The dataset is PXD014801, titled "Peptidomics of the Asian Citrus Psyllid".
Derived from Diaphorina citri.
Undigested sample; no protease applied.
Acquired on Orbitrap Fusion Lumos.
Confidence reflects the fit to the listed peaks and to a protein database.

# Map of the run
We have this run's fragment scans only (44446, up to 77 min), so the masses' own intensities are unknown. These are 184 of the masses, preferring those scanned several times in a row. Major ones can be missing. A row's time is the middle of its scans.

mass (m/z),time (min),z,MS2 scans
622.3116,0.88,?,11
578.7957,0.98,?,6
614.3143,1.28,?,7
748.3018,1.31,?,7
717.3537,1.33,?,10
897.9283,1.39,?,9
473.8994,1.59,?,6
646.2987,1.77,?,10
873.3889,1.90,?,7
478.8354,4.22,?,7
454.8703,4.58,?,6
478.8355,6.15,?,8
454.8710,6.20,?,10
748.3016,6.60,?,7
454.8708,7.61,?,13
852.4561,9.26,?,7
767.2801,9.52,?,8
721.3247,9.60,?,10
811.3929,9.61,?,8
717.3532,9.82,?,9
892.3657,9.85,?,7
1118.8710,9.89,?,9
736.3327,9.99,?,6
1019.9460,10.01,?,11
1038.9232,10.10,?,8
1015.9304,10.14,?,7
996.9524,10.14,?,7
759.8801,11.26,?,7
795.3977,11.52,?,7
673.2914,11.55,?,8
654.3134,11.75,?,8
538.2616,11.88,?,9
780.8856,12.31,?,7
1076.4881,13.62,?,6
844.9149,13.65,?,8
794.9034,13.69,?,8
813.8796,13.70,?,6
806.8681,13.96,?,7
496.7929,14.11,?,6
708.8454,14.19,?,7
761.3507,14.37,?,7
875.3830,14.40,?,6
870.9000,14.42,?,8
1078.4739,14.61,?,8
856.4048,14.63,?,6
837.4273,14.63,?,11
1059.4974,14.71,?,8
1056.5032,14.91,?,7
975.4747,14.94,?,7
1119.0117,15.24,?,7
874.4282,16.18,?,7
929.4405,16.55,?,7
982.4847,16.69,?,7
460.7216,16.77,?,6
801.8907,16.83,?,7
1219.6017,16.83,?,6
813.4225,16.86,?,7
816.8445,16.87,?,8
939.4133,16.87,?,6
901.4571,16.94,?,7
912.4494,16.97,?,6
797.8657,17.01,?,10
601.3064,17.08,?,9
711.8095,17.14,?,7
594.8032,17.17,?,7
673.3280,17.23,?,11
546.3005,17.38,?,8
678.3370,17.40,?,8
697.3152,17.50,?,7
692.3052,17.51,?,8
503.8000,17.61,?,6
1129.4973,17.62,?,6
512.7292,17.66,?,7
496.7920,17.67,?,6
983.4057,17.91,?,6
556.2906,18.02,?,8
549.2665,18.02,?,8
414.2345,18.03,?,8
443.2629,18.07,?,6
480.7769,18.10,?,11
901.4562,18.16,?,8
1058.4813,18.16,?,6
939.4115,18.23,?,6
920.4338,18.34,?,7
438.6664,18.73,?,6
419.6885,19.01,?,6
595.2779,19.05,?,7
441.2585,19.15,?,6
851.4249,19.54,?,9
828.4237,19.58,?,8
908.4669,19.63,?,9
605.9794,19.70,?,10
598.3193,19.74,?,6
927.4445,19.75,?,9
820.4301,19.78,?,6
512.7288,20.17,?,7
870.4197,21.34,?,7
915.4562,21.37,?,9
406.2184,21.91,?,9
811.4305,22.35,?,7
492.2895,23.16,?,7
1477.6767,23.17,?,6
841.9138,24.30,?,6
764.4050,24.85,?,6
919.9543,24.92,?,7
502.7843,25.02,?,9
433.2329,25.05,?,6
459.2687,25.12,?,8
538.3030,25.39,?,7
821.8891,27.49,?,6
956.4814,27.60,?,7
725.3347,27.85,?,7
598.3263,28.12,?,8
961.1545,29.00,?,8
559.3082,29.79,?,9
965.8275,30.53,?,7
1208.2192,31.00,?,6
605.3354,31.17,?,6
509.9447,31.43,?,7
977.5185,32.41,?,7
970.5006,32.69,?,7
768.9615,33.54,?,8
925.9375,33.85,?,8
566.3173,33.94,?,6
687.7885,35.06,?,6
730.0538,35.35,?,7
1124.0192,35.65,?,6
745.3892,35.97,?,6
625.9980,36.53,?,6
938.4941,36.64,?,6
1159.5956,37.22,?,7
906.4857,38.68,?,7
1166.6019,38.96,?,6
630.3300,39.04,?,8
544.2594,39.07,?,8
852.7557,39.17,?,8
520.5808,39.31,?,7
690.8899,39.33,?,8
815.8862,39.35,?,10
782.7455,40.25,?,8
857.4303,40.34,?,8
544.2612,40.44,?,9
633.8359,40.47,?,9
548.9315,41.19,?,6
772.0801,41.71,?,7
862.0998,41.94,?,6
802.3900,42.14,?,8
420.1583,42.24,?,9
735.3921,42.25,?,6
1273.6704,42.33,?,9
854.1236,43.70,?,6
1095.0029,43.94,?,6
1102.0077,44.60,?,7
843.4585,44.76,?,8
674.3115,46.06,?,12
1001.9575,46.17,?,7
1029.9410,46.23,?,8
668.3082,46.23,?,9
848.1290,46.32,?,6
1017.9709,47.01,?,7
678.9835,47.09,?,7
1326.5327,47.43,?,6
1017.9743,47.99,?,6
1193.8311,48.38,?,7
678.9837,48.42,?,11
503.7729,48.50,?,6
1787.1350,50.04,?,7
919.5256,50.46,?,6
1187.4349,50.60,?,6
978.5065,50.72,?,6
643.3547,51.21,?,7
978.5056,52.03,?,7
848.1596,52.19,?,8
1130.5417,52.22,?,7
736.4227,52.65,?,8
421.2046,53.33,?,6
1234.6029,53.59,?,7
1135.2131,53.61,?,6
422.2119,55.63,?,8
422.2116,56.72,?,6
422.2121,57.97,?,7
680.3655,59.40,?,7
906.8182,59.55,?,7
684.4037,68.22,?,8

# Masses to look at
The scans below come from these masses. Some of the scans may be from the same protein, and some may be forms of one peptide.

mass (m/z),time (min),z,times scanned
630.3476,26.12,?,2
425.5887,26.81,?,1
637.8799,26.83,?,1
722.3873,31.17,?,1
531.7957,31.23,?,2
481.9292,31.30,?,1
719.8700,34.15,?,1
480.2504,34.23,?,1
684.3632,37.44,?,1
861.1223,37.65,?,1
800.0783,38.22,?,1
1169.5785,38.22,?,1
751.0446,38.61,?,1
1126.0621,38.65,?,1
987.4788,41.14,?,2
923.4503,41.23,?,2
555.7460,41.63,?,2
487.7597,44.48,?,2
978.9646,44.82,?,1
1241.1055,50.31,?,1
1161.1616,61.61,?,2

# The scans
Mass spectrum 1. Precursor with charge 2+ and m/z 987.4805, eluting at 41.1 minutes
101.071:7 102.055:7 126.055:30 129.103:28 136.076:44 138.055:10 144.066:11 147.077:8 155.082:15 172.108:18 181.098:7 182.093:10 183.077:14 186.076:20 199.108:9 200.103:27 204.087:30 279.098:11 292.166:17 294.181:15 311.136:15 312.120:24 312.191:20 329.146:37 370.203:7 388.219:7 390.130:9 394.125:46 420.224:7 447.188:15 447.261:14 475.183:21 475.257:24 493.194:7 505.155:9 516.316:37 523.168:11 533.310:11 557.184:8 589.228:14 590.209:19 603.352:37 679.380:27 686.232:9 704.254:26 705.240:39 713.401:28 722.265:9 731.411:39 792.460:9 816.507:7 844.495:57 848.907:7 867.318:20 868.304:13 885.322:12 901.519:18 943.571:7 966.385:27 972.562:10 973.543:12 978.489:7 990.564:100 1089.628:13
Interpreted peaks: {"147.077": "y2 +GA", "388.219": "y4 +QL", "516.316": "y5 +K", "679.380": "y6 +Y", "792.460": "y7 +L", "447.261": "y8 2+ +T", "990.564": "y9 +P", "1089.628": "y10 +V", "200.103": "b2 +QA", "329.146": "b3 +E", "722.265": "b6 +YDD", "885.322": "b7 +Y", "972.562": "y9-H2O", "973.543": "y9-NH3", "182.093": "b2-H2O", "183.077": "b2-NH3", "311.136": "b3-H2O", "312.120": "b3-NH3", "475.183": "b4-NH3", "589.228": "b5-H2O", "590.209": "b5-NH3", "704.254": "b6-H2O", "705.240": "b6-NH3", "867.318": "b7-H2O", "868.304": "b7-NH3", "966.385": "b8-H2O", "101.071": "a1", "172.108": "a2", "181.098": "internal PT-H2O", "199.108": "internal PT", "279.098": "internal YD", "292.166": "internal YK", "294.181": "internal PTL-H2O", "312.191": "internal PTL", "394.125": "internal YDD", "420.224": "internal YKQ", "475.257": "internal PTLY", "493.194": "internal DDYV", "523.168": "internal EYDD", "533.310": "internal LYKQ", "603.352": "internal PTLYK", "731.411": "internal PTLYKQ", "102.055": "imm. E", "136.076": "imm. Y"}
Putative peptide: QAEYDDYVPTLYKQLGA (confidence 99%)

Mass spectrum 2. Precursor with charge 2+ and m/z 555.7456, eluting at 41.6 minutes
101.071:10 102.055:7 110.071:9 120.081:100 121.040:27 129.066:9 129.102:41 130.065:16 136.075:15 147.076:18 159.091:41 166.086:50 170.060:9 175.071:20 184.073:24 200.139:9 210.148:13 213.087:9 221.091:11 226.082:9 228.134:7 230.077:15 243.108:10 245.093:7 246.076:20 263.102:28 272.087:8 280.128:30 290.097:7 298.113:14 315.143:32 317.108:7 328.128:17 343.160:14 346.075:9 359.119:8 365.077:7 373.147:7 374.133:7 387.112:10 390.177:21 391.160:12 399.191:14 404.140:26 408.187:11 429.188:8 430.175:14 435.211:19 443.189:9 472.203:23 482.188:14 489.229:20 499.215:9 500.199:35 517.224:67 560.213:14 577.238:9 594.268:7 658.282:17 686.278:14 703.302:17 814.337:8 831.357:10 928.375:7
Interpreted peaks: {"166.086": "y1 +F", "280.128": "y2 +N", "408.187": "y3 +Q", "594.268": "y4 +W", "175.071": "b2 +SS", "290.097": "b3 +D", "404.140": "b4 +N", "517.224": "b5 +L", "703.302": "b6 +W", "831.357": "b7 +Q", "263.102": "y2-NH3", "390.177": "y3-H2O", "391.160": "y3-NH3", "577.238": "y4-NH3", "272.087": "b3-H2O", "387.112": "b4-NH3", "499.215": "b5-H2O", "500.199": "b5-NH3", "686.278": "b6-NH3", "814.337": "b7-NH3", "928.375": "b8-NH3", "147.076": "a2", "489.229": "a5", "200.139": "internal NL-CO", "228.134": "internal NL", "230.077": "internal DN", "243.108": "internal QN", "315.143": "internal WQ", "317.108": "internal SDN", "343.160": "internal DNL", "429.188": "internal WQN", "101.071": "imm. Q", "120.081": "imm. F", "159.091": "imm. W"}
Putative peptide: SSDNLWQNF (confidence 98%)

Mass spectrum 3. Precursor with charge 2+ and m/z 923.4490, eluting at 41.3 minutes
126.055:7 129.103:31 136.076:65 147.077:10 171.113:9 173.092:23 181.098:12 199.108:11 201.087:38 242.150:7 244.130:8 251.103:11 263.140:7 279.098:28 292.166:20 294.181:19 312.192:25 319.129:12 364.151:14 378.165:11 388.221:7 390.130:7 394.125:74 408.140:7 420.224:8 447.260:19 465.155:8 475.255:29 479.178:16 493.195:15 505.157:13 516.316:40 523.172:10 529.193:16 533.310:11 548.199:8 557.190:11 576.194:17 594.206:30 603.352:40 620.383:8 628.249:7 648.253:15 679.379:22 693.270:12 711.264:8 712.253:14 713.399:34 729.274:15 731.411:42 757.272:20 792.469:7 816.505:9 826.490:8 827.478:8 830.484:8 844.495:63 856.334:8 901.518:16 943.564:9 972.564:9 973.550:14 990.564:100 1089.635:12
Against scan 1, this peptide measures about 128.06 Da lighter. Shared peaks include that scan's y2, y4, y5, y6, y7, y8 2+, y9 and y10. Moved by the same mass: that scan's b3 to 201.087 (b2 here), b6 to 594.206 (b5 here), b7 to 757.272 (b6 here).
Interpreted peaks: {"147.077": "y2 +GA", "388.221": "y4 +QL", "516.316": "y5 +K", "679.379": "y6 +Y", "792.469": "y7 +L", "447.260": "y8 2+ +T", "990.564": "y9 +P", "1089.635": "y10 +V", "201.087": "b2 +AE", "364.151": "b3 +Y", "479.178": "b4 +D", "594.206": "b5 +D", "757.272": "b6 +Y", "856.334": "b7 +V", "242.150": "y3-H2O", "576.194": "b5-H2O", "173.092": "a2", "729.274": "a6", "294.181": "internal PTL-H2O", "312.192": "internal PTL", "378.165": "internal DYV", "390.130": "internal EYD-H2O", "394.125": "internal YDD", "408.140": "internal EYD", "420.224": "internal YKQ", "475.255": "internal PTLY", "493.195": "internal DDYV", "523.172": "internal EYDD", "533.310": "internal LYKQ", "557.190": "internal YDDY", "603.352": "internal PTLYK", "731.411": "internal PTLYKQ", "136.076": "imm. Y"}
Putative peptide: AEYDDYVPTLYKQLGA (confidence 99%)

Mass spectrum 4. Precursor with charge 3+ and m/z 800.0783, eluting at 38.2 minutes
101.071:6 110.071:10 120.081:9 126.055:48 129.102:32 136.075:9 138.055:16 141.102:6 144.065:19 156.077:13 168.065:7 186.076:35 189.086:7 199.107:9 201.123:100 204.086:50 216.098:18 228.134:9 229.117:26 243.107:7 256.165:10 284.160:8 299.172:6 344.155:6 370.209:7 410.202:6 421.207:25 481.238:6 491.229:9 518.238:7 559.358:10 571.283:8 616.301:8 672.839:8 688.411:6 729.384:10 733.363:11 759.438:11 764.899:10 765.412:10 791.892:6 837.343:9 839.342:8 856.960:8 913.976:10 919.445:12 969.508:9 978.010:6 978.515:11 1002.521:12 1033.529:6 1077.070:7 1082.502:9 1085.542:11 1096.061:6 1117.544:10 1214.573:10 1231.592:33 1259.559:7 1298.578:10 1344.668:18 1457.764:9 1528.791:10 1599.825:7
Interpreted peaks: {"559.358": "y5", "759.438": "y7 +AE", "1002.521": "y9 +NE", "1117.544": "y10 +D", "1231.592": "y11 +N", "616.301": "y11 2+", "1344.668": "y12 +I", "672.839": "y12 2+", "1457.764": "y13 +L", "729.384": "y13 2+", "1528.791": "y14 +A", "764.899": "y14 2+", "1599.825": "y15 +A", "856.960": "y16 2+ +L", "913.976": "y17 2+ +N", "978.010": "y18 2+ +Q", "1085.542": "y20 2+ +SQ", "229.117": "b2 +DI", "129.102": "y1-H2O", "1214.573": "y11-NH3", "791.892": "y15-NH3 2+", "969.508": "y18-NH3 2+", "1033.529": "y19-NH3 2+", "201.123": "a2", "216.098": "internal SQ", "228.134": "internal NL", "243.107": "internal QN", "256.165": "internal LAA", "299.172": "internal NLA", "344.155": "internal SQQ", "370.209": "internal NLAA", "101.071": "imm. Q", "978.515": "y18 2+ isotope"}
Putative peptide: DISQQNLAALINDNEAEGNKIK (confidence 99%)

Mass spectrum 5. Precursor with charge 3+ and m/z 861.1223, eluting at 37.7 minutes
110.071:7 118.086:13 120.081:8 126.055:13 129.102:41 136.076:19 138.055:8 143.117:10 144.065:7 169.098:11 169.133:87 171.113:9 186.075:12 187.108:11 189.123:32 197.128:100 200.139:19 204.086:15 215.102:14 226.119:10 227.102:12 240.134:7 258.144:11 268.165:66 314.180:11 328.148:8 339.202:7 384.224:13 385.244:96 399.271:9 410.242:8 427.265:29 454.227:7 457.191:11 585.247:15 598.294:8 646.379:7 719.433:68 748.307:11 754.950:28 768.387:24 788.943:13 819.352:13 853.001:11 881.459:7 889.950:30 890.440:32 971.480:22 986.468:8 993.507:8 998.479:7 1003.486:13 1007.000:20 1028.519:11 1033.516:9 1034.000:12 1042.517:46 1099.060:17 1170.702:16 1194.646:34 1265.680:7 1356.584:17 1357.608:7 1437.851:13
Interpreted peaks: {"118.086": "y1 +V", "189.123": "y2 +A", "385.244": "y4 +PV", "200.139": "b2 +AK", "314.180": "b3 +N", "427.265": "b4 +I", "1194.646": "b11", "889.950": "b16 2+", "971.480": "b17 2+ +Y", "1007.000": "b18 2+ +A", "1042.517": "b19 2+ +A", "1099.060": "b20 2+ +I", "171.113": "y2-H2O", "410.242": "b4-NH3", "998.479": "b18-NH3 2+", "1033.516": "b19-H2O 2+", "1034.000": "b19-NH3 2+", "399.271": "a4", "268.165": "internal GIP", "328.148": "internal PET", "454.227": "internal NIPE", "457.191": "internal PETE", "585.247": "internal PETEQ", "136.076": "imm. Y"}
Putative peptide: AKNIPEENKGIPETEQYAAIPVAV (confidence 90%)

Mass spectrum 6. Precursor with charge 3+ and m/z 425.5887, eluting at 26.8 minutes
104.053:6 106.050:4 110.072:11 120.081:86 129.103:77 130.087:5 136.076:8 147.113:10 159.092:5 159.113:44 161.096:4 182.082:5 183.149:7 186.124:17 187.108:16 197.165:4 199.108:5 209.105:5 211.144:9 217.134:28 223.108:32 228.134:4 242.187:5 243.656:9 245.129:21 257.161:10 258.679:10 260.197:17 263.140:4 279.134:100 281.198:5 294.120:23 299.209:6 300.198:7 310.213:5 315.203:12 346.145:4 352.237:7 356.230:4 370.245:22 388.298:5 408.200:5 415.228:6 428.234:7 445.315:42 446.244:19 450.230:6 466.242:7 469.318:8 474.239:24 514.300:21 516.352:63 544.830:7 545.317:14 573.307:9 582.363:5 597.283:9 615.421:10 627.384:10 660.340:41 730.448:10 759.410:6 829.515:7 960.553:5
Interpreted peaks: {"147.113": "y1 +K", "260.197": "y2 +L", "445.315": "y4 +GK", "516.352": "y5 +A", "258.679": "y5 2+", "615.421": "y6 +V", "730.448": "y7 +D", "829.515": "y8 +V", "960.553": "y9 +M", "544.830": "y10 2+ +K", "187.108": "b2 +SV", "315.203": "b3 +K", "446.244": "b4 +M", "545.317": "b5 +V", "660.340": "b6 +D", "759.410": "b7 +V", "129.103": "y1-H2O", "130.087": "y1-NH3", "242.187": "y2-H2O", "428.234": "b4-H2O", "159.113": "a2", "228.134": "internal VAG", "257.161": "internal AGK", "299.209": "internal GKL", "346.145": "internal MVD", "356.230": "internal VAGK", "370.245": "internal AGKL", "474.239": "internal KMVD", "104.053": "imm. M"}
Putative peptide: SVKMVDVAGKLK (confidence 99%)

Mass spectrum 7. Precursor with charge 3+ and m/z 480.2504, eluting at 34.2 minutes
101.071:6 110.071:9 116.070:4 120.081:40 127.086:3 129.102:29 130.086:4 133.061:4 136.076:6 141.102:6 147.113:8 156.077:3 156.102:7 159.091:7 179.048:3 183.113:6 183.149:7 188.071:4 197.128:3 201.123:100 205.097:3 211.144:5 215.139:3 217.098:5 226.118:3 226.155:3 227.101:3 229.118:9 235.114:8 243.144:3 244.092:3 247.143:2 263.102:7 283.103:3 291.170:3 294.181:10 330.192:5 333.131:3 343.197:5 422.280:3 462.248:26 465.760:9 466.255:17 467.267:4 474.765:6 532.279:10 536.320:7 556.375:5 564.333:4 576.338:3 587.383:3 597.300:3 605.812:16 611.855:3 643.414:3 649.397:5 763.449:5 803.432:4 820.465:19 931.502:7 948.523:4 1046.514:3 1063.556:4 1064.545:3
Interpreted peaks: {"147.113": "y1 +K", "294.181": "y2 +F", "422.280": "y3 +K", "536.320": "y4 +N", "649.397": "y5 +L", "763.449": "y6 +N", "820.465": "y7 +G", "948.523": "y8 +Q", "474.765": "y8 2+", "1063.556": "y9 +D", "532.279": "y9 2+", "605.812": "y10 2+ +F", "229.118": "b2 +DI", "129.102": "y1-H2O", "130.086": "y1-NH3", "803.432": "y7-NH3", "931.502": "y8-NH3", "466.255": "y8-NH3 2+", "1046.514": "y9-NH3", "597.300": "y10-NH3 2+", "201.123": "a2", "243.144": "internal NK", "244.092": "internal DQ", "263.102": "internal FD", "101.071": "imm. Q", "120.081": "imm. F"}
Putative peptide: DIFDQGNLNKFK (confidence 99%)

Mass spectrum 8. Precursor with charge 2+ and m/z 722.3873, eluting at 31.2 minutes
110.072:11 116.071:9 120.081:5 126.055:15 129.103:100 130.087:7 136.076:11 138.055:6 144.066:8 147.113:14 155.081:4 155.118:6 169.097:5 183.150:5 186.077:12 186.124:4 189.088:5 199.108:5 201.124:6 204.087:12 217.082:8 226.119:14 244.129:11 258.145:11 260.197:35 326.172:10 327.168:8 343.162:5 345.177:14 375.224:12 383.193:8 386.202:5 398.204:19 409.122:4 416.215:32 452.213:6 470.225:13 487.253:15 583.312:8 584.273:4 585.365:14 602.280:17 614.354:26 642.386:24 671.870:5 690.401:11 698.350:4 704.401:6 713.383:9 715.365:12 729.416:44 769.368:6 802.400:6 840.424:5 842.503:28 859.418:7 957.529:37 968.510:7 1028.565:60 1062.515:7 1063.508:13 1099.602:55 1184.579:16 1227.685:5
Interpreted peaks: {"147.113": "y1 +K", "260.197": "y2 +L", "375.224": "y3 +D", "585.365": "y5 +PL", "642.386": "y6 +G", "729.416": "y7 +S", "842.503": "y8 +I", "957.529": "y9 +D", "1028.565": "y10 +A", "1099.602": "y11 +A", "1227.685": "y12 +K", "614.354": "y12 2+", "671.870": "y13 2+ +D", "217.082": "b2 +TD", "345.177": "b3 +K", "416.215": "b4 +A", "487.253": "b5 +A", "602.280": "b6 +D", "715.365": "b7 +I", "802.400": "b8 +S", "859.418": "b9 +G", "1184.579": "b12 +PLD", "129.103": "y1-H2O", "130.087": "y1-NH3", "327.168": "b3-H2O", "398.204": "b4-H2O", "470.225": "b5-NH3", "584.273": "b6-H2O", "189.088": "a2", "713.383": "precursor-H2O 2+", "155.081": "internal GP", "201.124": "internal IS", "244.129": "internal DK", "258.145": "internal ISG", "326.172": "internal PLD", "383.193": "internal GPLD", "386.202": "internal DKAA"}
Putative peptide: TDKAADISGPLDLK (confidence 99%)

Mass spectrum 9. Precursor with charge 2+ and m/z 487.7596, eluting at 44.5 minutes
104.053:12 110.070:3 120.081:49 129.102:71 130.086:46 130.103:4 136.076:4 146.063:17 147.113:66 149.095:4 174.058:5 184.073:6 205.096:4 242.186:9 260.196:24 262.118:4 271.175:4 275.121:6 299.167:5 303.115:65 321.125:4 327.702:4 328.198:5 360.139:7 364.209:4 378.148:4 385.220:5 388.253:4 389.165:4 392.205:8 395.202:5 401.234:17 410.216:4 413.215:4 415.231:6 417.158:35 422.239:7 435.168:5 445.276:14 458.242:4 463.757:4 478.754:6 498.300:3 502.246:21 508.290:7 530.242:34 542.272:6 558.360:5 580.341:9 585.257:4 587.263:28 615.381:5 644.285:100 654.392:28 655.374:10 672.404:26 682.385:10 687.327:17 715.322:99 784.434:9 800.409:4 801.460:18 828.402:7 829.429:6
Interpreted peaks: {"388.253": "y4", "445.276": "y5 +G", "615.381": "y7 +LG", "672.404": "y8 +G", "303.115": "b4", "360.139": "b5 +G", "530.242": "b7 +LG", "587.263": "b8 +G", "654.392": "y8-H2O", "502.246": "a7", "478.754": "precursor-H2O 2+", "104.053": "imm. M"}
Putative peptide: GGMGGLGGLSGL-[Amidated] (confidence 30%); or GGMGGGLGLSGL-[Amidated] (confidence 5%)
Two adjacent residues could be the other way round.

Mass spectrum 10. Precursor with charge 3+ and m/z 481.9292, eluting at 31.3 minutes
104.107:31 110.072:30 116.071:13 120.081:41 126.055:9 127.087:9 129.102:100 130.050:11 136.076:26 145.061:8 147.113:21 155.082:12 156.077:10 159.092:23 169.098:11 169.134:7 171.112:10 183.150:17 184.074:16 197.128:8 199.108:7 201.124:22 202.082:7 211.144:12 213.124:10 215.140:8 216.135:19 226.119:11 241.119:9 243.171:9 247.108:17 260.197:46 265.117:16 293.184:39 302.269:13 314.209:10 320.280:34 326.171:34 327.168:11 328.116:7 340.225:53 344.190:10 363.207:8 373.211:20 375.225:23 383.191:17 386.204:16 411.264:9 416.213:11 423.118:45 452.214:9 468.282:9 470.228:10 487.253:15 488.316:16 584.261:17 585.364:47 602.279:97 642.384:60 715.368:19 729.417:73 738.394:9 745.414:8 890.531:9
Same neutral mass as scan 8, in a different charge state and at about the same time. The peaks in common include scan 8's b6, b7, y1, y2, y3, y5, y6 and y7.
Interpreted peaks: {"147.113": "y1 +K", "260.197": "y2 +L", "375.225": "y3 +D", "488.316": "y4 +L", "585.364": "y5 +P", "293.184": "y5 2+", "642.384": "y6 +G", "729.417": "y7 +S", "416.213": "b4", "487.253": "b5 +A", "602.279": "b6 +D", "715.368": "b7 +I", "129.102": "y1-H2O", "243.171": "y2-NH3", "327.168": "b3-H2O", "470.228": "b5-NH3", "326.171": "internal PLD", "383.191": "internal GPLD", "386.204": "internal DKAA"}
Putative peptide: TDKAADISGPLDLK (confidence 99%)

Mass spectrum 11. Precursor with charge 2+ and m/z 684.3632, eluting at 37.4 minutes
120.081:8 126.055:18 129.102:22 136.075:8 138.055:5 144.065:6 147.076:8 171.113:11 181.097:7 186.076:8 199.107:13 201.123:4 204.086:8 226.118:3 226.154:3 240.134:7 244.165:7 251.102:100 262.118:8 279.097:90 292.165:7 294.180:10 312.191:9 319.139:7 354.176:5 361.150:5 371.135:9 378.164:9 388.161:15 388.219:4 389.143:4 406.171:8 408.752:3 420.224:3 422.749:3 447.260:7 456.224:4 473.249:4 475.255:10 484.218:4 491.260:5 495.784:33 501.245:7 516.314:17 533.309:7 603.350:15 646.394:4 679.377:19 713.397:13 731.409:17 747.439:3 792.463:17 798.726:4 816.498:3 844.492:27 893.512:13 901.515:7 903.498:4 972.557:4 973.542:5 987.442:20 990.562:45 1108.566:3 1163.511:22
Against scan 3, the neutral mass is about 478.17 Da lighter. The peaks in common include that scan's y2, y4, y5, y6, y7, y8 2+ and y9. Moved by the same mass: that scan's b6 to 279.097 (b2 here), b7 to 378.164 (b3 here).
Interpreted peaks: {"147.076": "y2 +GA", "388.219": "y4 +QL", "516.314": "y5 +K", "679.377": "y6 +Y", "792.463": "y7 +L", "893.512": "y8 +T", "447.260": "y8 2+", "990.562": "y9 +P", "495.784": "y9 2+", "279.097": "b2 +DY", "378.164": "b3 +V", "1108.566": "b9", "972.557": "y9-H2O", "973.542": "y9-NH3", "251.102": "a2", "171.113": "internal LG", "181.097": "internal PT-H2O", "199.107": "internal PT", "292.165": "internal YK", "294.180": "internal PTL-H2O", "312.191": "internal PTL", "420.224": "internal YKQ", "475.255": "internal PTLY", "533.309": "internal LYKQ", "603.350": "internal PTLYK", "731.409": "internal PTLYKQ", "136.075": "imm. Y"}
Putative peptide: DYVPTLYKQLGA (confidence 99%)

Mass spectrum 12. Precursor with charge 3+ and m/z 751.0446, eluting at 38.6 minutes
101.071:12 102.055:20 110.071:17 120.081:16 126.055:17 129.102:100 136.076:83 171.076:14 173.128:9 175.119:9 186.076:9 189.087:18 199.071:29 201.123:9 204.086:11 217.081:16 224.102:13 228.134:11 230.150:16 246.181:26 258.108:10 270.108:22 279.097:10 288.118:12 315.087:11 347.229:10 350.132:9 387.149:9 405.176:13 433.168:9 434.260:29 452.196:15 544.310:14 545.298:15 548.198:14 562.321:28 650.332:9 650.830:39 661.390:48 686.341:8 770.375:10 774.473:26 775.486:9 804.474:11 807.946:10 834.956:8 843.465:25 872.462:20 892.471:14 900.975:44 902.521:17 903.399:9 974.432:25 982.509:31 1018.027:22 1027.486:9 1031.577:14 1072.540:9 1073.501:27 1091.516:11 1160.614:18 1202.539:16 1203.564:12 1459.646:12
Interpreted peaks: {"246.181": "y2 +KV", "347.229": "y3 +T", "434.260": "y4 +S", "562.321": "y5 +Q", "661.390": "y6 +V", "774.473": "y7 +I", "902.521": "y8 +Q", "1031.577": "y9 +E", "1160.614": "y10 +E", "807.946": "y14 2+", "843.465": "y15 2+ +A", "900.975": "y16 2+ +D", "982.509": "y17 2+ +Y", "1018.027": "y18 2+ +A", "217.081": "b2 +ES", "288.118": "b3 +A", "1091.516": "b10", "544.310": "y5-H2O", "545.298": "y5-NH3", "834.956": "y15-NH3 2+", "892.471": "y16-NH3 2+", "199.071": "b2-H2O", "270.108": "b3-H2O", "433.168": "b4-H2O", "548.198": "b5-H2O", "903.399": "b8-H2O", "452.196": "b8-H2O 2+", "974.432": "b9-H2O", "1073.501": "b10-H2O", "1202.539": "b11-H2O", "1459.646": "b13-H2O", "102.055": "a1", "189.087": "a2", "228.134": "internal VQ", "230.150": "internal TK", "258.108": "internal EQ", "279.097": "internal YD", "350.132": "internal AYD", "387.149": "internal EEQ", "101.071": "imm. Q", "136.076": "imm. Y"}
Putative peptide: ESAYDAQRAVEEQIVQSTKV (confidence 99%)

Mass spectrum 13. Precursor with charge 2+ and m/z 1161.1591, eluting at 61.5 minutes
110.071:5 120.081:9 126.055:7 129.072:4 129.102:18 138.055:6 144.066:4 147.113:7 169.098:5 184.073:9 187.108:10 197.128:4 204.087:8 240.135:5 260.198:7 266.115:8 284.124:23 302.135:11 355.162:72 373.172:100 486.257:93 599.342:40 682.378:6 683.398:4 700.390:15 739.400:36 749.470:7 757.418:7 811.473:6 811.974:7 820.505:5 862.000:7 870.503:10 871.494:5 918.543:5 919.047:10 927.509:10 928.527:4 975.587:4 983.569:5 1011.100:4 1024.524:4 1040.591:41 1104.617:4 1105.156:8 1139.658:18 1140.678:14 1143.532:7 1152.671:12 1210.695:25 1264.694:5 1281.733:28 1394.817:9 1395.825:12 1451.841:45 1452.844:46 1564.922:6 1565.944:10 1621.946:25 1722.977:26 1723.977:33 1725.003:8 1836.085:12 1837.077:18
Interpreted peaks: {"147.113": "y1 +K", "260.198": "y2 +L", "749.470": "y6", "820.505": "y7 +A", "983.569": "y8 +Y", "1139.658": "y10 +VG", "1210.695": "y11 +A", "1394.817": "y13 +LA", "1451.841": "y14 +G", "1564.922": "y15 +L", "1621.946": "y16 +G", "811.473": "y16 2+", "862.000": "y17 2+ +T", "1836.085": "y18 +L", "918.543": "y18 2+", "302.135": "b3 +[Acetyl]-AST", "373.172": "b4 +A", "486.257": "b5 +I", "599.342": "b6 +L", "700.390": "b7 +T", "927.509": "b10 +GLG", "1040.591": "b11 +L", "1281.733": "b14 +AAV", "129.102": "y1-H2O", "284.124": "b3-H2O", "355.162": "b4-H2O", "682.378": "b7-H2O", "739.400": "b8-H2O", "811.974": "y16 2+ isotope", "919.047": "y18 2+ isotope", "1395.825": "y13 isotope", "1452.844": "y14 isotope", "1837.077": "y18 isotope"}
Putative peptide: [Acetyl]-ASTAILTGLGLAAVGYAGRYILK (confidence 99%)

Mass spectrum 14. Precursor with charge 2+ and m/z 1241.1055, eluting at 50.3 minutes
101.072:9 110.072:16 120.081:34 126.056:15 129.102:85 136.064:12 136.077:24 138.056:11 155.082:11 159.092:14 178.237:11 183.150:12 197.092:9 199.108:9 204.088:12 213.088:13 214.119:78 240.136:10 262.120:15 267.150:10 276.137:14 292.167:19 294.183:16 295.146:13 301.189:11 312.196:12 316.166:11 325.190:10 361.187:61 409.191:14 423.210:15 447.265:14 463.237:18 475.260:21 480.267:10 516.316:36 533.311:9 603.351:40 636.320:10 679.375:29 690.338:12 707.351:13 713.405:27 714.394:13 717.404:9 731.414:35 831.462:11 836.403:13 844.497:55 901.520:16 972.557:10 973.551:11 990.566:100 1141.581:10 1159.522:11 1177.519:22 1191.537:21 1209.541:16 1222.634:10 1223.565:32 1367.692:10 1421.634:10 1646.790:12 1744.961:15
Against scan 1, the neutral mass is about 507.25 Da heavier. Shared peaks include scan 1's y5, y6 and y9. Moved by the same mass: that scan's b2 to 707.351 (b6 here), b3 to 836.403 (b7 here).
Interpreted peaks: {"516.316": "y5", "679.375": "y6 +Y", "990.566": "y9 +PTL", "214.119": "b2 +VN", "361.187": "b3 +F", "636.320": "b5 +FQ", "707.351": "b6 +A", "836.403": "b7 +E", "972.557": "y9-H2O", "973.551": "y9-NH3", "197.092": "b2-NH3", "690.338": "b6-NH3", "409.191": "internal NFF", "475.260": "internal PTLY", "533.311": "internal LYKQ", "603.351": "internal PTLYK", "731.414": "internal PTLYKQ", "101.072": "imm. Q", "120.081": "imm. F", "136.077": "imm. Y"}
Putative peptide: VNFFQAEYDDYVPTLYKQLGA (confidence 90%)

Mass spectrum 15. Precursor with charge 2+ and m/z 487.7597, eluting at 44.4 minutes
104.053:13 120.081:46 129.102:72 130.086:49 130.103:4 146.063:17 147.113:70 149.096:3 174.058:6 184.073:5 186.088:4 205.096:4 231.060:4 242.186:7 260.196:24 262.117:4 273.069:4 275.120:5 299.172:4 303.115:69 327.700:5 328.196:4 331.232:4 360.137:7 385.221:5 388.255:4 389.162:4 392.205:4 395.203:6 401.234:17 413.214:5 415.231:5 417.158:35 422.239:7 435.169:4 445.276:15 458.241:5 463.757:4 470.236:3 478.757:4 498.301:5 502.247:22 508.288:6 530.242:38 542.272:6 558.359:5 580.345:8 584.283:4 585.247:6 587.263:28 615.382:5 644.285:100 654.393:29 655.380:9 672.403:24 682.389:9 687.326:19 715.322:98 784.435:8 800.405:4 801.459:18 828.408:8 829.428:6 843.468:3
Interpreted peaks: {"388.255": "y4", "445.276": "y5 +G", "615.382": "y7 +LG", "672.403": "y8 +G", "303.115": "b4", "360.137": "b5 +G", "530.242": "b7 +LG", "587.263": "b8 +G", "654.393": "y8-H2O", "275.120": "a4", "502.247": "a7", "478.757": "precursor-H2O 2+", "104.053": "imm. M"}
Putative peptide: GGMGGLGGLSGL-[Amidated] (confidence 30%); or GGMGGGLGLSGL-[Amidated] (confidence 10%)
Two adjacent residues could be the other way round.

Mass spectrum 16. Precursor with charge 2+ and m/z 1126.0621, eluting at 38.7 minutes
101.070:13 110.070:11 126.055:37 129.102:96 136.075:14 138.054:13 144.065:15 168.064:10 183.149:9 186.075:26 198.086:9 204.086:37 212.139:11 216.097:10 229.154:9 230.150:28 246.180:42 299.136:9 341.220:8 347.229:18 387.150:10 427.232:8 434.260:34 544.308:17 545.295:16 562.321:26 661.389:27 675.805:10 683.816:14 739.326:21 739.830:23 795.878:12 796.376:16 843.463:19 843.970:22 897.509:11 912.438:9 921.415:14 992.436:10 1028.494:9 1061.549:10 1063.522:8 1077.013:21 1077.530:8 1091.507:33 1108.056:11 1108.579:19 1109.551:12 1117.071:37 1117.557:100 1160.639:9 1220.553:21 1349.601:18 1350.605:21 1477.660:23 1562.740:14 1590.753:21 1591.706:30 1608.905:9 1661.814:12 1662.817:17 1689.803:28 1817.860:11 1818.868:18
Same neutral mass as scan 12, in a different charge state and at about the same time. Recurring here: scan 12's b10, y2, y3, y4, y5, y6 and y15 2+.
Interpreted peaks: {"246.180": "y2 +KV", "347.229": "y3 +T", "434.260": "y4 +S", "562.321": "y5 +Q", "661.389": "y6 +V", "843.463": "y15 2+", "1061.549": "y19 2+", "921.415": "b8", "992.436": "b9 +A", "1091.507": "b10 +V", "1220.553": "b11 +E", "1349.601": "b12 +E", "1477.660": "b13 +Q", "739.326": "b13 2+", "1590.753": "b14 +I", "795.878": "b14 2+", "1689.803": "b15 +V", "1817.860": "b16 +Q", "229.154": "y2-NH3", "544.308": "y5-H2O", "545.295": "y5-NH3", "1063.522": "a10", "1562.740": "a14", "1661.814": "a15", "1117.071": "precursor-H2O 2+", "1117.557": "precursor-NH3 2+", "198.086": "internal QS-H2O", "212.139": "internal TK-H2O", "216.097": "internal QS", "230.150": "internal TK", "341.220": "internal QIV", "387.150": "internal EEQ", "101.070": "imm. Q", "136.075": "imm. Y", "739.830": "b13 2+ isotope", "796.376": "b14 2+ isotope", "843.970": "y15 2+ isotope", "1350.605": "b12 isotope", "1662.817": "a15 isotope", "1818.868": "b16 isotope"}
Putative peptide: ESAYDAQRAVEEQIVQSTKV (confidence 99%)

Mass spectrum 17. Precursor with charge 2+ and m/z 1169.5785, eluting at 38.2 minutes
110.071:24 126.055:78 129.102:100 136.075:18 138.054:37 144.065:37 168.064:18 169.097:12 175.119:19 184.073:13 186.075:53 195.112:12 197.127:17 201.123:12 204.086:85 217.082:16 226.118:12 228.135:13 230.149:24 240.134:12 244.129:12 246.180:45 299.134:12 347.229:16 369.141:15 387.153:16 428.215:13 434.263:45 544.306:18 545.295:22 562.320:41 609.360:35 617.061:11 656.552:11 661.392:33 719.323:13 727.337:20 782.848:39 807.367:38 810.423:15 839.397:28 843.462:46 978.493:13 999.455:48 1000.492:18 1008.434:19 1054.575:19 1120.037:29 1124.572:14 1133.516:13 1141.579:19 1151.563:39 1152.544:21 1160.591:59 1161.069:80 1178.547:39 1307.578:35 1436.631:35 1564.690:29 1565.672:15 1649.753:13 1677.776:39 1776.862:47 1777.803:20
Compared with scan 12, the neutral mass is about 87.03 Da heavier. Recurring here: scan 12's y2, y3, y4, y5, y6 and y15 2+. Moved by the same mass: that scan's b10 to 1178.547 (b11 here).
Interpreted peaks: {"246.180": "y2 +KV", "347.229": "y3 +T", "434.263": "y4 +S", "562.320": "y5 +Q", "661.392": "y6 +V", "843.462": "y15 2+", "217.082": "b2 +SE", "1008.434": "b9", "1178.547": "b11 +AV", "1307.578": "b12 +E", "1436.631": "b13 +E", "1564.690": "b14 +Q", "782.848": "b14 2+", "1677.776": "b15 +I", "839.397": "b15 2+", "1776.862": "b16 +V", "544.306": "y5-H2O", "545.295": "y5-NH3", "1161.069": "precursor-NH3 2+", "228.135": "internal VQ", "230.149": "internal TK", "369.141": "internal EEQ-H2O", "387.153": "internal EEQ", "136.075": "imm. Y"}
Putative peptide: SESAYDAQRAVEEQIVQSTKV (confidence 99%)

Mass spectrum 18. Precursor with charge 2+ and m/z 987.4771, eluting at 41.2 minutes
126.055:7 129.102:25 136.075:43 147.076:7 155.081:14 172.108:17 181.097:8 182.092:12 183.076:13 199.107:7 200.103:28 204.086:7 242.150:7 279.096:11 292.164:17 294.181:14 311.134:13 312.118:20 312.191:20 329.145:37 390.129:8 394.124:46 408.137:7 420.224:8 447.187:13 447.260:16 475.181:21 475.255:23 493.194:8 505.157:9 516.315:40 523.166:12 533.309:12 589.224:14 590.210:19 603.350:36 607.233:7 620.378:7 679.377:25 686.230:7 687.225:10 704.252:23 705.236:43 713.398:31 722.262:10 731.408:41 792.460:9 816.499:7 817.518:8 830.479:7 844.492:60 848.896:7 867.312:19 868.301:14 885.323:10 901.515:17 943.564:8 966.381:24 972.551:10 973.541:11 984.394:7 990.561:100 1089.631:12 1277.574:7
The same precursor as scan 1 and at about the same time. The peaks in common include that scan's b7, y2, y5, y6, y7, y8 2+, y9 and y10.
Interpreted peaks: {"147.076": "y2 +GA", "516.315": "y5 +KQL", "679.377": "y6 +Y", "792.460": "y7 +L", "447.260": "y8 2+ +T", "990.561": "y9 +P", "1089.631": "y10 +V", "200.103": "b2 +QA", "329.145": "b3 +E", "607.233": "b5 +YD", "722.262": "b6 +D", "885.323": "b7 +Y", "984.394": "b8 +V", "242.150": "y3-H2O", "972.551": "y9-H2O", "973.541": "y9-NH3", "182.092": "b2-H2O", "183.076": "b2-NH3", "311.134": "b3-H2O", "312.118": "b3-NH3", "475.181": "b4-NH3", "589.224": "b5-H2O", "590.210": "b5-NH3", "704.252": "b6-H2O", "705.236": "b6-NH3", "867.312": "b7-H2O", "868.301": "b7-NH3", "966.381": "b8-H2O", "1277.574": "b11-H2O", "848.896": "b14-H2O 2+", "172.108": "a2", "181.097": "internal PT-H2O", "199.107": "internal PT", "279.096": "internal YD", "292.164": "internal YK", "294.181": "internal PTL-H2O", "312.191": "internal PTL", "390.129": "internal EYD-H2O", "394.124": "internal YDD", "408.137": "internal EYD", "420.224": "internal YKQ", "475.255": "internal PTLY", "493.194": "internal DDYV", "523.166": "internal EYDD", "533.309": "internal LYKQ", "603.350": "internal PTLYK", "731.408": "internal PTLYKQ", "136.075": "imm. Y"}
Putative peptide: QAEYDDYVPTLYKQLGA (confidence 99%)

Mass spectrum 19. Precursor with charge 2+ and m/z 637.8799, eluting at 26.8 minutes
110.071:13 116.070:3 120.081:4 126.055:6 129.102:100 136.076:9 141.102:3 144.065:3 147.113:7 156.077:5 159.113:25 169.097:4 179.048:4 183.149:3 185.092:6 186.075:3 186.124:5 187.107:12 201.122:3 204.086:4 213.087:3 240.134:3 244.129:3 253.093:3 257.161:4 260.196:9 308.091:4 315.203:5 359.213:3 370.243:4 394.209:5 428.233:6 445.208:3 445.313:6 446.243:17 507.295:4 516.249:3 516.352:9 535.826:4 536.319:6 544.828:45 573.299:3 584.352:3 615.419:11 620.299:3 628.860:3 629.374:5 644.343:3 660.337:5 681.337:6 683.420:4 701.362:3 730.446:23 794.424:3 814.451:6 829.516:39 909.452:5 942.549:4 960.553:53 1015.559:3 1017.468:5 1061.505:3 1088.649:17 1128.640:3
Same neutral mass as scan 6, in a different charge state and at about the same time. Shared peaks include that scan's y2, y4, y5, y6, y7, y8, y9 and y10 2+.
Interpreted peaks: {"147.113": "y1 +K", "260.196": "y2 +L", "445.313": "y4 +GK", "516.352": "y5 +A", "615.419": "y6 +V", "730.446": "y7 +D", "829.516": "y8 +V", "960.553": "y9 +M", "1088.649": "y10 +K", "544.828": "y10 2+", "187.107": "b2 +SV", "315.203": "b3 +K", "446.243": "b4 +M", "660.337": "b6 +VD", "1015.559": "b10", "1128.640": "b11 +L", "129.102": "y1-H2O", "942.549": "y9-H2O", "535.826": "y10-H2O 2+", "536.319": "y10-NH3 2+", "169.097": "b2-H2O", "428.233": "b4-H2O", "159.113": "a2", "186.124": "internal GK", "257.161": "internal AGK", "359.213": "internal VKM", "370.243": "internal AGKL", "445.208": "internal MVDV"}
Putative peptide: SVKMVDVAGKLK (confidence 99%)

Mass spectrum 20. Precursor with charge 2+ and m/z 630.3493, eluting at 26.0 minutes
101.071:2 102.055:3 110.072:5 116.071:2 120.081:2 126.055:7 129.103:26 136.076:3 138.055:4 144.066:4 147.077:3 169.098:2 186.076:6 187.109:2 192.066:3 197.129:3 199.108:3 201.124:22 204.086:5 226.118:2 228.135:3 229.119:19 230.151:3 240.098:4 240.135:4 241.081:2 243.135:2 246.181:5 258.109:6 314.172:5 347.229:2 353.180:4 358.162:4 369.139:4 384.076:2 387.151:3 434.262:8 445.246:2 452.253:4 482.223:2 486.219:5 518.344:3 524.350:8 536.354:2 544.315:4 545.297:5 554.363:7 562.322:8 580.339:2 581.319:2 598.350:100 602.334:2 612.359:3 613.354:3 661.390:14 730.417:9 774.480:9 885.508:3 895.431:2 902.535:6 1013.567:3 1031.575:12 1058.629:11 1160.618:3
Against scan 16, the neutral mass is about 991.43 Da lighter. Shared peaks include scan 16's y2, y3, y4, y5 and y6.
Interpreted peaks: {"246.181": "y2 +KV", "347.229": "y3 +T", "434.262": "y4 +S", "562.322": "y5 +Q", "661.390": "y6 +V", "774.480": "y7 +I", "902.535": "y8 +Q", "1031.575": "y9 +E", "1160.618": "y10 +E", "229.119": "b2 +VE", "358.162": "b3 +E", "486.219": "b4 +Q", "544.315": "y5-H2O", "545.297": "y5-NH3", "885.508": "y8-NH3", "1013.567": "y9-H2O", "201.124": "a2", "369.139": "internal EEQ-H2O", "387.151": "internal EEQ", "101.071": "imm. Q", "102.055": "imm. E"}
Putative peptide: VEEQIVQSTKV (confidence 99%)

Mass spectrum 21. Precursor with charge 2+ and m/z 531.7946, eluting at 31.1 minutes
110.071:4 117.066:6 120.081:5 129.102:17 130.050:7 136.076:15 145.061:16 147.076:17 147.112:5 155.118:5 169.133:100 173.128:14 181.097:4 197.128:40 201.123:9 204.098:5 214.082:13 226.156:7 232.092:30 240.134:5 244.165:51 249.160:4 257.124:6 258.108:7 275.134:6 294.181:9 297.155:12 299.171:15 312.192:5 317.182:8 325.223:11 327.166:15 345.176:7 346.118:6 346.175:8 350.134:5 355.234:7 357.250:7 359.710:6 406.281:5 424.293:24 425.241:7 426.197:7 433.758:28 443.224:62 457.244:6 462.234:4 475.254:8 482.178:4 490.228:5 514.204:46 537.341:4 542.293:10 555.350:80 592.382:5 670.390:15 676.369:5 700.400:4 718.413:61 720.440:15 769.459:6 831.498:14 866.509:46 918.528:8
Interpreted peaks: {"147.112": "y1 +K", "244.165": "y2 +P", "357.250": "y3 +L", "555.350": "y5 +PT", "718.413": "y6 +Y", "359.710": "y6 2+", "831.498": "y7 +L", "918.528": "y8 +S", "145.061": "b2 +SG", "232.092": "b3 +S", "345.176": "b4 +L", "129.102": "y1-H2O", "226.156": "y2-H2O", "537.341": "y5-H2O", "700.400": "y6-H2O", "214.082": "b3-H2O", "327.166": "b4-H2O", "490.228": "b5-H2O", "117.066": "a2", "204.098": "a3", "317.182": "a4", "294.181": "internal PTL-H2O", "312.192": "internal PTL", "475.254": "internal LYPT", "136.076": "imm. Y"}
Putative peptide: SGSLYPTLPK (confidence 99%)

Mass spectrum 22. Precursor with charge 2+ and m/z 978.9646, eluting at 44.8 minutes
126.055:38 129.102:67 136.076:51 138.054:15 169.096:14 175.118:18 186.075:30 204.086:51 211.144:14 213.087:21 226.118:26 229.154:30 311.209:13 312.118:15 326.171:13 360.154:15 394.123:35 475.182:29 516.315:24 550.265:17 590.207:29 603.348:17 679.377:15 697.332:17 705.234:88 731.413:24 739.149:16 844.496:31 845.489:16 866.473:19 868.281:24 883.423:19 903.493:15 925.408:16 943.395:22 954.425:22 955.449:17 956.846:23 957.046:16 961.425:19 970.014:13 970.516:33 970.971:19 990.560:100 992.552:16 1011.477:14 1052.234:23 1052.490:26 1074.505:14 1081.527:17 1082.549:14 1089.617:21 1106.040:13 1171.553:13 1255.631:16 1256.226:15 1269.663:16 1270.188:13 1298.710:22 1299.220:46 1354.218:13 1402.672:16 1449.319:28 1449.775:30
Against scan 18, this peptide measures about 17.02 Da lighter. Recurring here: scan 18's y5, y6 and y9. Shifted by that mass: that scan's b3 to 312.118, b5 to 590.207, b6 to 705.234.
Interpreted peaks: {"516.315": "y5", "679.377": "y6 +Y", "990.560": "y9 +PTL", "312.118": "b3 +[Gln->pyro-Glu]-QAE", "475.182": "b4 +Y", "590.207": "b5 +D", "705.234": "b6 +D", "394.123": "internal YDD", "603.348": "internal PTLYK", "136.076": "imm. Y"}
Putative peptide: [Gln->pyro-Glu]-QAEYDDYVPTLYKQLGA (confidence 99%)

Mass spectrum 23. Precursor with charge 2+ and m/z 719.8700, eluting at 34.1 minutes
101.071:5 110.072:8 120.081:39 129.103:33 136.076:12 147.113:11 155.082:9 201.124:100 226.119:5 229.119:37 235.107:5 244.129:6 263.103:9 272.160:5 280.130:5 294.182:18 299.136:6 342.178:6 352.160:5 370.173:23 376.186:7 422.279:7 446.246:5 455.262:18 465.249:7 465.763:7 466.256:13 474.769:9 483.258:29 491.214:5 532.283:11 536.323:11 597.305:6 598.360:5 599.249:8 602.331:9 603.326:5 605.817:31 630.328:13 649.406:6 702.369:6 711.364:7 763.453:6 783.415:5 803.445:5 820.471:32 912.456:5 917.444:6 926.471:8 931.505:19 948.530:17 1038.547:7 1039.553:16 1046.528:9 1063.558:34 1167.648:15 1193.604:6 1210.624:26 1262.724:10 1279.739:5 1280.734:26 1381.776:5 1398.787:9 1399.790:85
The same neutral mass as scan 7, at another charge and at about the same time. The peaks in common include that scan's y5, y6, y7, y8, y8 2+, y9, y9 2+ and y10 2+.
Interpreted peaks: {"147.113": "y1 +K", "294.182": "y2 +F", "422.279": "y3 +K", "536.323": "y4 +N", "649.406": "y5 +L", "763.453": "y6 +N", "820.471": "y7 +G", "948.530": "y8 +Q", "474.769": "y8 2+", "1063.558": "y9 +D", "532.283": "y9 2+", "1210.624": "y10 +F", "605.817": "y10 2+", "229.119": "b2 +DI", "376.186": "b3 +F", "491.214": "b4 +D", "129.103": "y1-H2O", "803.445": "y7-NH3", "931.505": "y8-NH3", "466.256": "y8-NH3 2+", "1046.528": "y9-NH3", "1193.604": "y10-NH3", "597.305": "y10-NH3 2+", "201.124": "a2", "711.364": "precursor-NH3 2+", "235.107": "internal FD-CO", "263.103": "internal FD", "342.178": "internal NLN", "101.071": "imm. Q", "120.081": "imm. F"}
Putative peptide: DIFDQGNLNKFK (confidence 99%)

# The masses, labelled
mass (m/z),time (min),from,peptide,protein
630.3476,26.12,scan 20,VEEQIVQSTKV,"Aspartate, glycine, lysine and serine-rich protein (A0A3Q0IZR5)"
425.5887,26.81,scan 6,SVKMVDVAGKLK,Uncharacterized protein LOC103511519 (A0A1S3D4U3)
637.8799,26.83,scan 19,SVKMVDVAGKLK,Uncharacterized protein LOC103511519 (A0A1S3D4U3)
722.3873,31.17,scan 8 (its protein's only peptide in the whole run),TDKAADISGPLDLK,"NADH dehydrogenase [ubiquinone] iron-sulfur protein 4, mitochondrial (A0A3Q0INC3) (rests on one peptide)"
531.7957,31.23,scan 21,SGSLYPTLPK,"Aspartate, glycine, lysine and serine-rich protein (A0A3Q0IZR5)"
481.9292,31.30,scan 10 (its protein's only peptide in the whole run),TDKAADISGPLDLK,"NADH dehydrogenase [ubiquinone] iron-sulfur protein 4, mitochondrial (A0A3Q0INC3) (rests on one peptide)"
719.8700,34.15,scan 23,DIFDQGNLNKFK,"Aspartate, glycine, lysine and serine-rich protein (A0A3Q0IZR5)"
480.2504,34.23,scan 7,DIFDQGNLNKFK,"Aspartate, glycine, lysine and serine-rich protein (A0A3Q0IZR5)"
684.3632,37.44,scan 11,DYVPTLYKQLGA,Uncharacterized protein LOC103511519 (A0A1S3D4U3)
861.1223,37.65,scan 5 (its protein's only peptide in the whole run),AKNIPEENKGIPETEQYAAIPVAV,Proteasome subunit beta (A0A1S4EGJ4) (rests on one peptide)
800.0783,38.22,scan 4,DISQQNLAALINDNEAEGNKIK,Uncharacterized protein LOC103507496 (A0A3Q0IPB3)
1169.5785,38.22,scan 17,SESAYDAQRAVEEQIVQSTKV,"Aspartate, glycine, lysine and serine-rich protein (A0A3Q0IZR5)"
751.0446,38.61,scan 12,ESAYDAQRAVEEQIVQSTKV,"Aspartate, glycine, lysine and serine-rich protein (A0A3Q0IZR5)"
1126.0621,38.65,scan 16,ESAYDAQRAVEEQIVQSTKV,"Aspartate, glycine, lysine and serine-rich protein (A0A3Q0IZR5)"
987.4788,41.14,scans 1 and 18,QAEYDDYVPTLYKQLGA,Uncharacterized protein LOC103511519 (A0A1S3D4U3)
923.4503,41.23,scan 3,AEYDDYVPTLYKQLGA,Uncharacterized protein LOC103511519 (A0A1S3D4U3)
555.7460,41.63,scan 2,SSDNLWQNF,Uncharacterized protein LOC103507496 (A0A3Q0IPB3)
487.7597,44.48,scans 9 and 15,GGMGGLGGLSGL-[Amidated] (only a guess),"Aspartate, glycine, lysine and serine-rich protein (A0A3Q0IZR5), if the peptide is right"
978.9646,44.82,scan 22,[Gln->pyro-Glu]-QAEYDDYVPTLYKQLGA,Uncharacterized protein LOC103511519 (A0A1S3D4U3)
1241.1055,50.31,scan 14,VNFFQAEYDDYVPTLYKQLGA,Uncharacterized protein LOC103511519 (A0A1S3D4U3)
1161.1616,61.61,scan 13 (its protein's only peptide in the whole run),[Acetyl]-ASTAILTGLGLAAVGYAGRYILK,Mitochondrial import inner membrane translocase subunit TIM14-like isoform X1 (A0A1S3D0E9) (rests on one peptide)

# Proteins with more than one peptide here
- Scans 1, 3, 6, 11, 14, 18, 19 and 22: 5 peptides of Uncharacterized protein LOC103511519 (LOC103511519, A0A1S3D4U3). These scans cover residues 462-473 and 581-601 of its 601 residues.
- Scans 2 and 4: 2 peptides of Uncharacterized protein LOC103507496 (LOC103507496, A0A3Q0IPB3). These scans cover residues 154-162 and 189-210 of its 765 residues.
- Scans 7, 12, 16, 17, 20, 21 and 23: 5 peptides of Aspartate, glycine, lysine and serine-rich protein (LOC103512488, A0A3Q0IZR5). These scans cover residues 247-258, 399-408 and 587-607 of its 643 residues. Scans 9 and 15 may belong here too.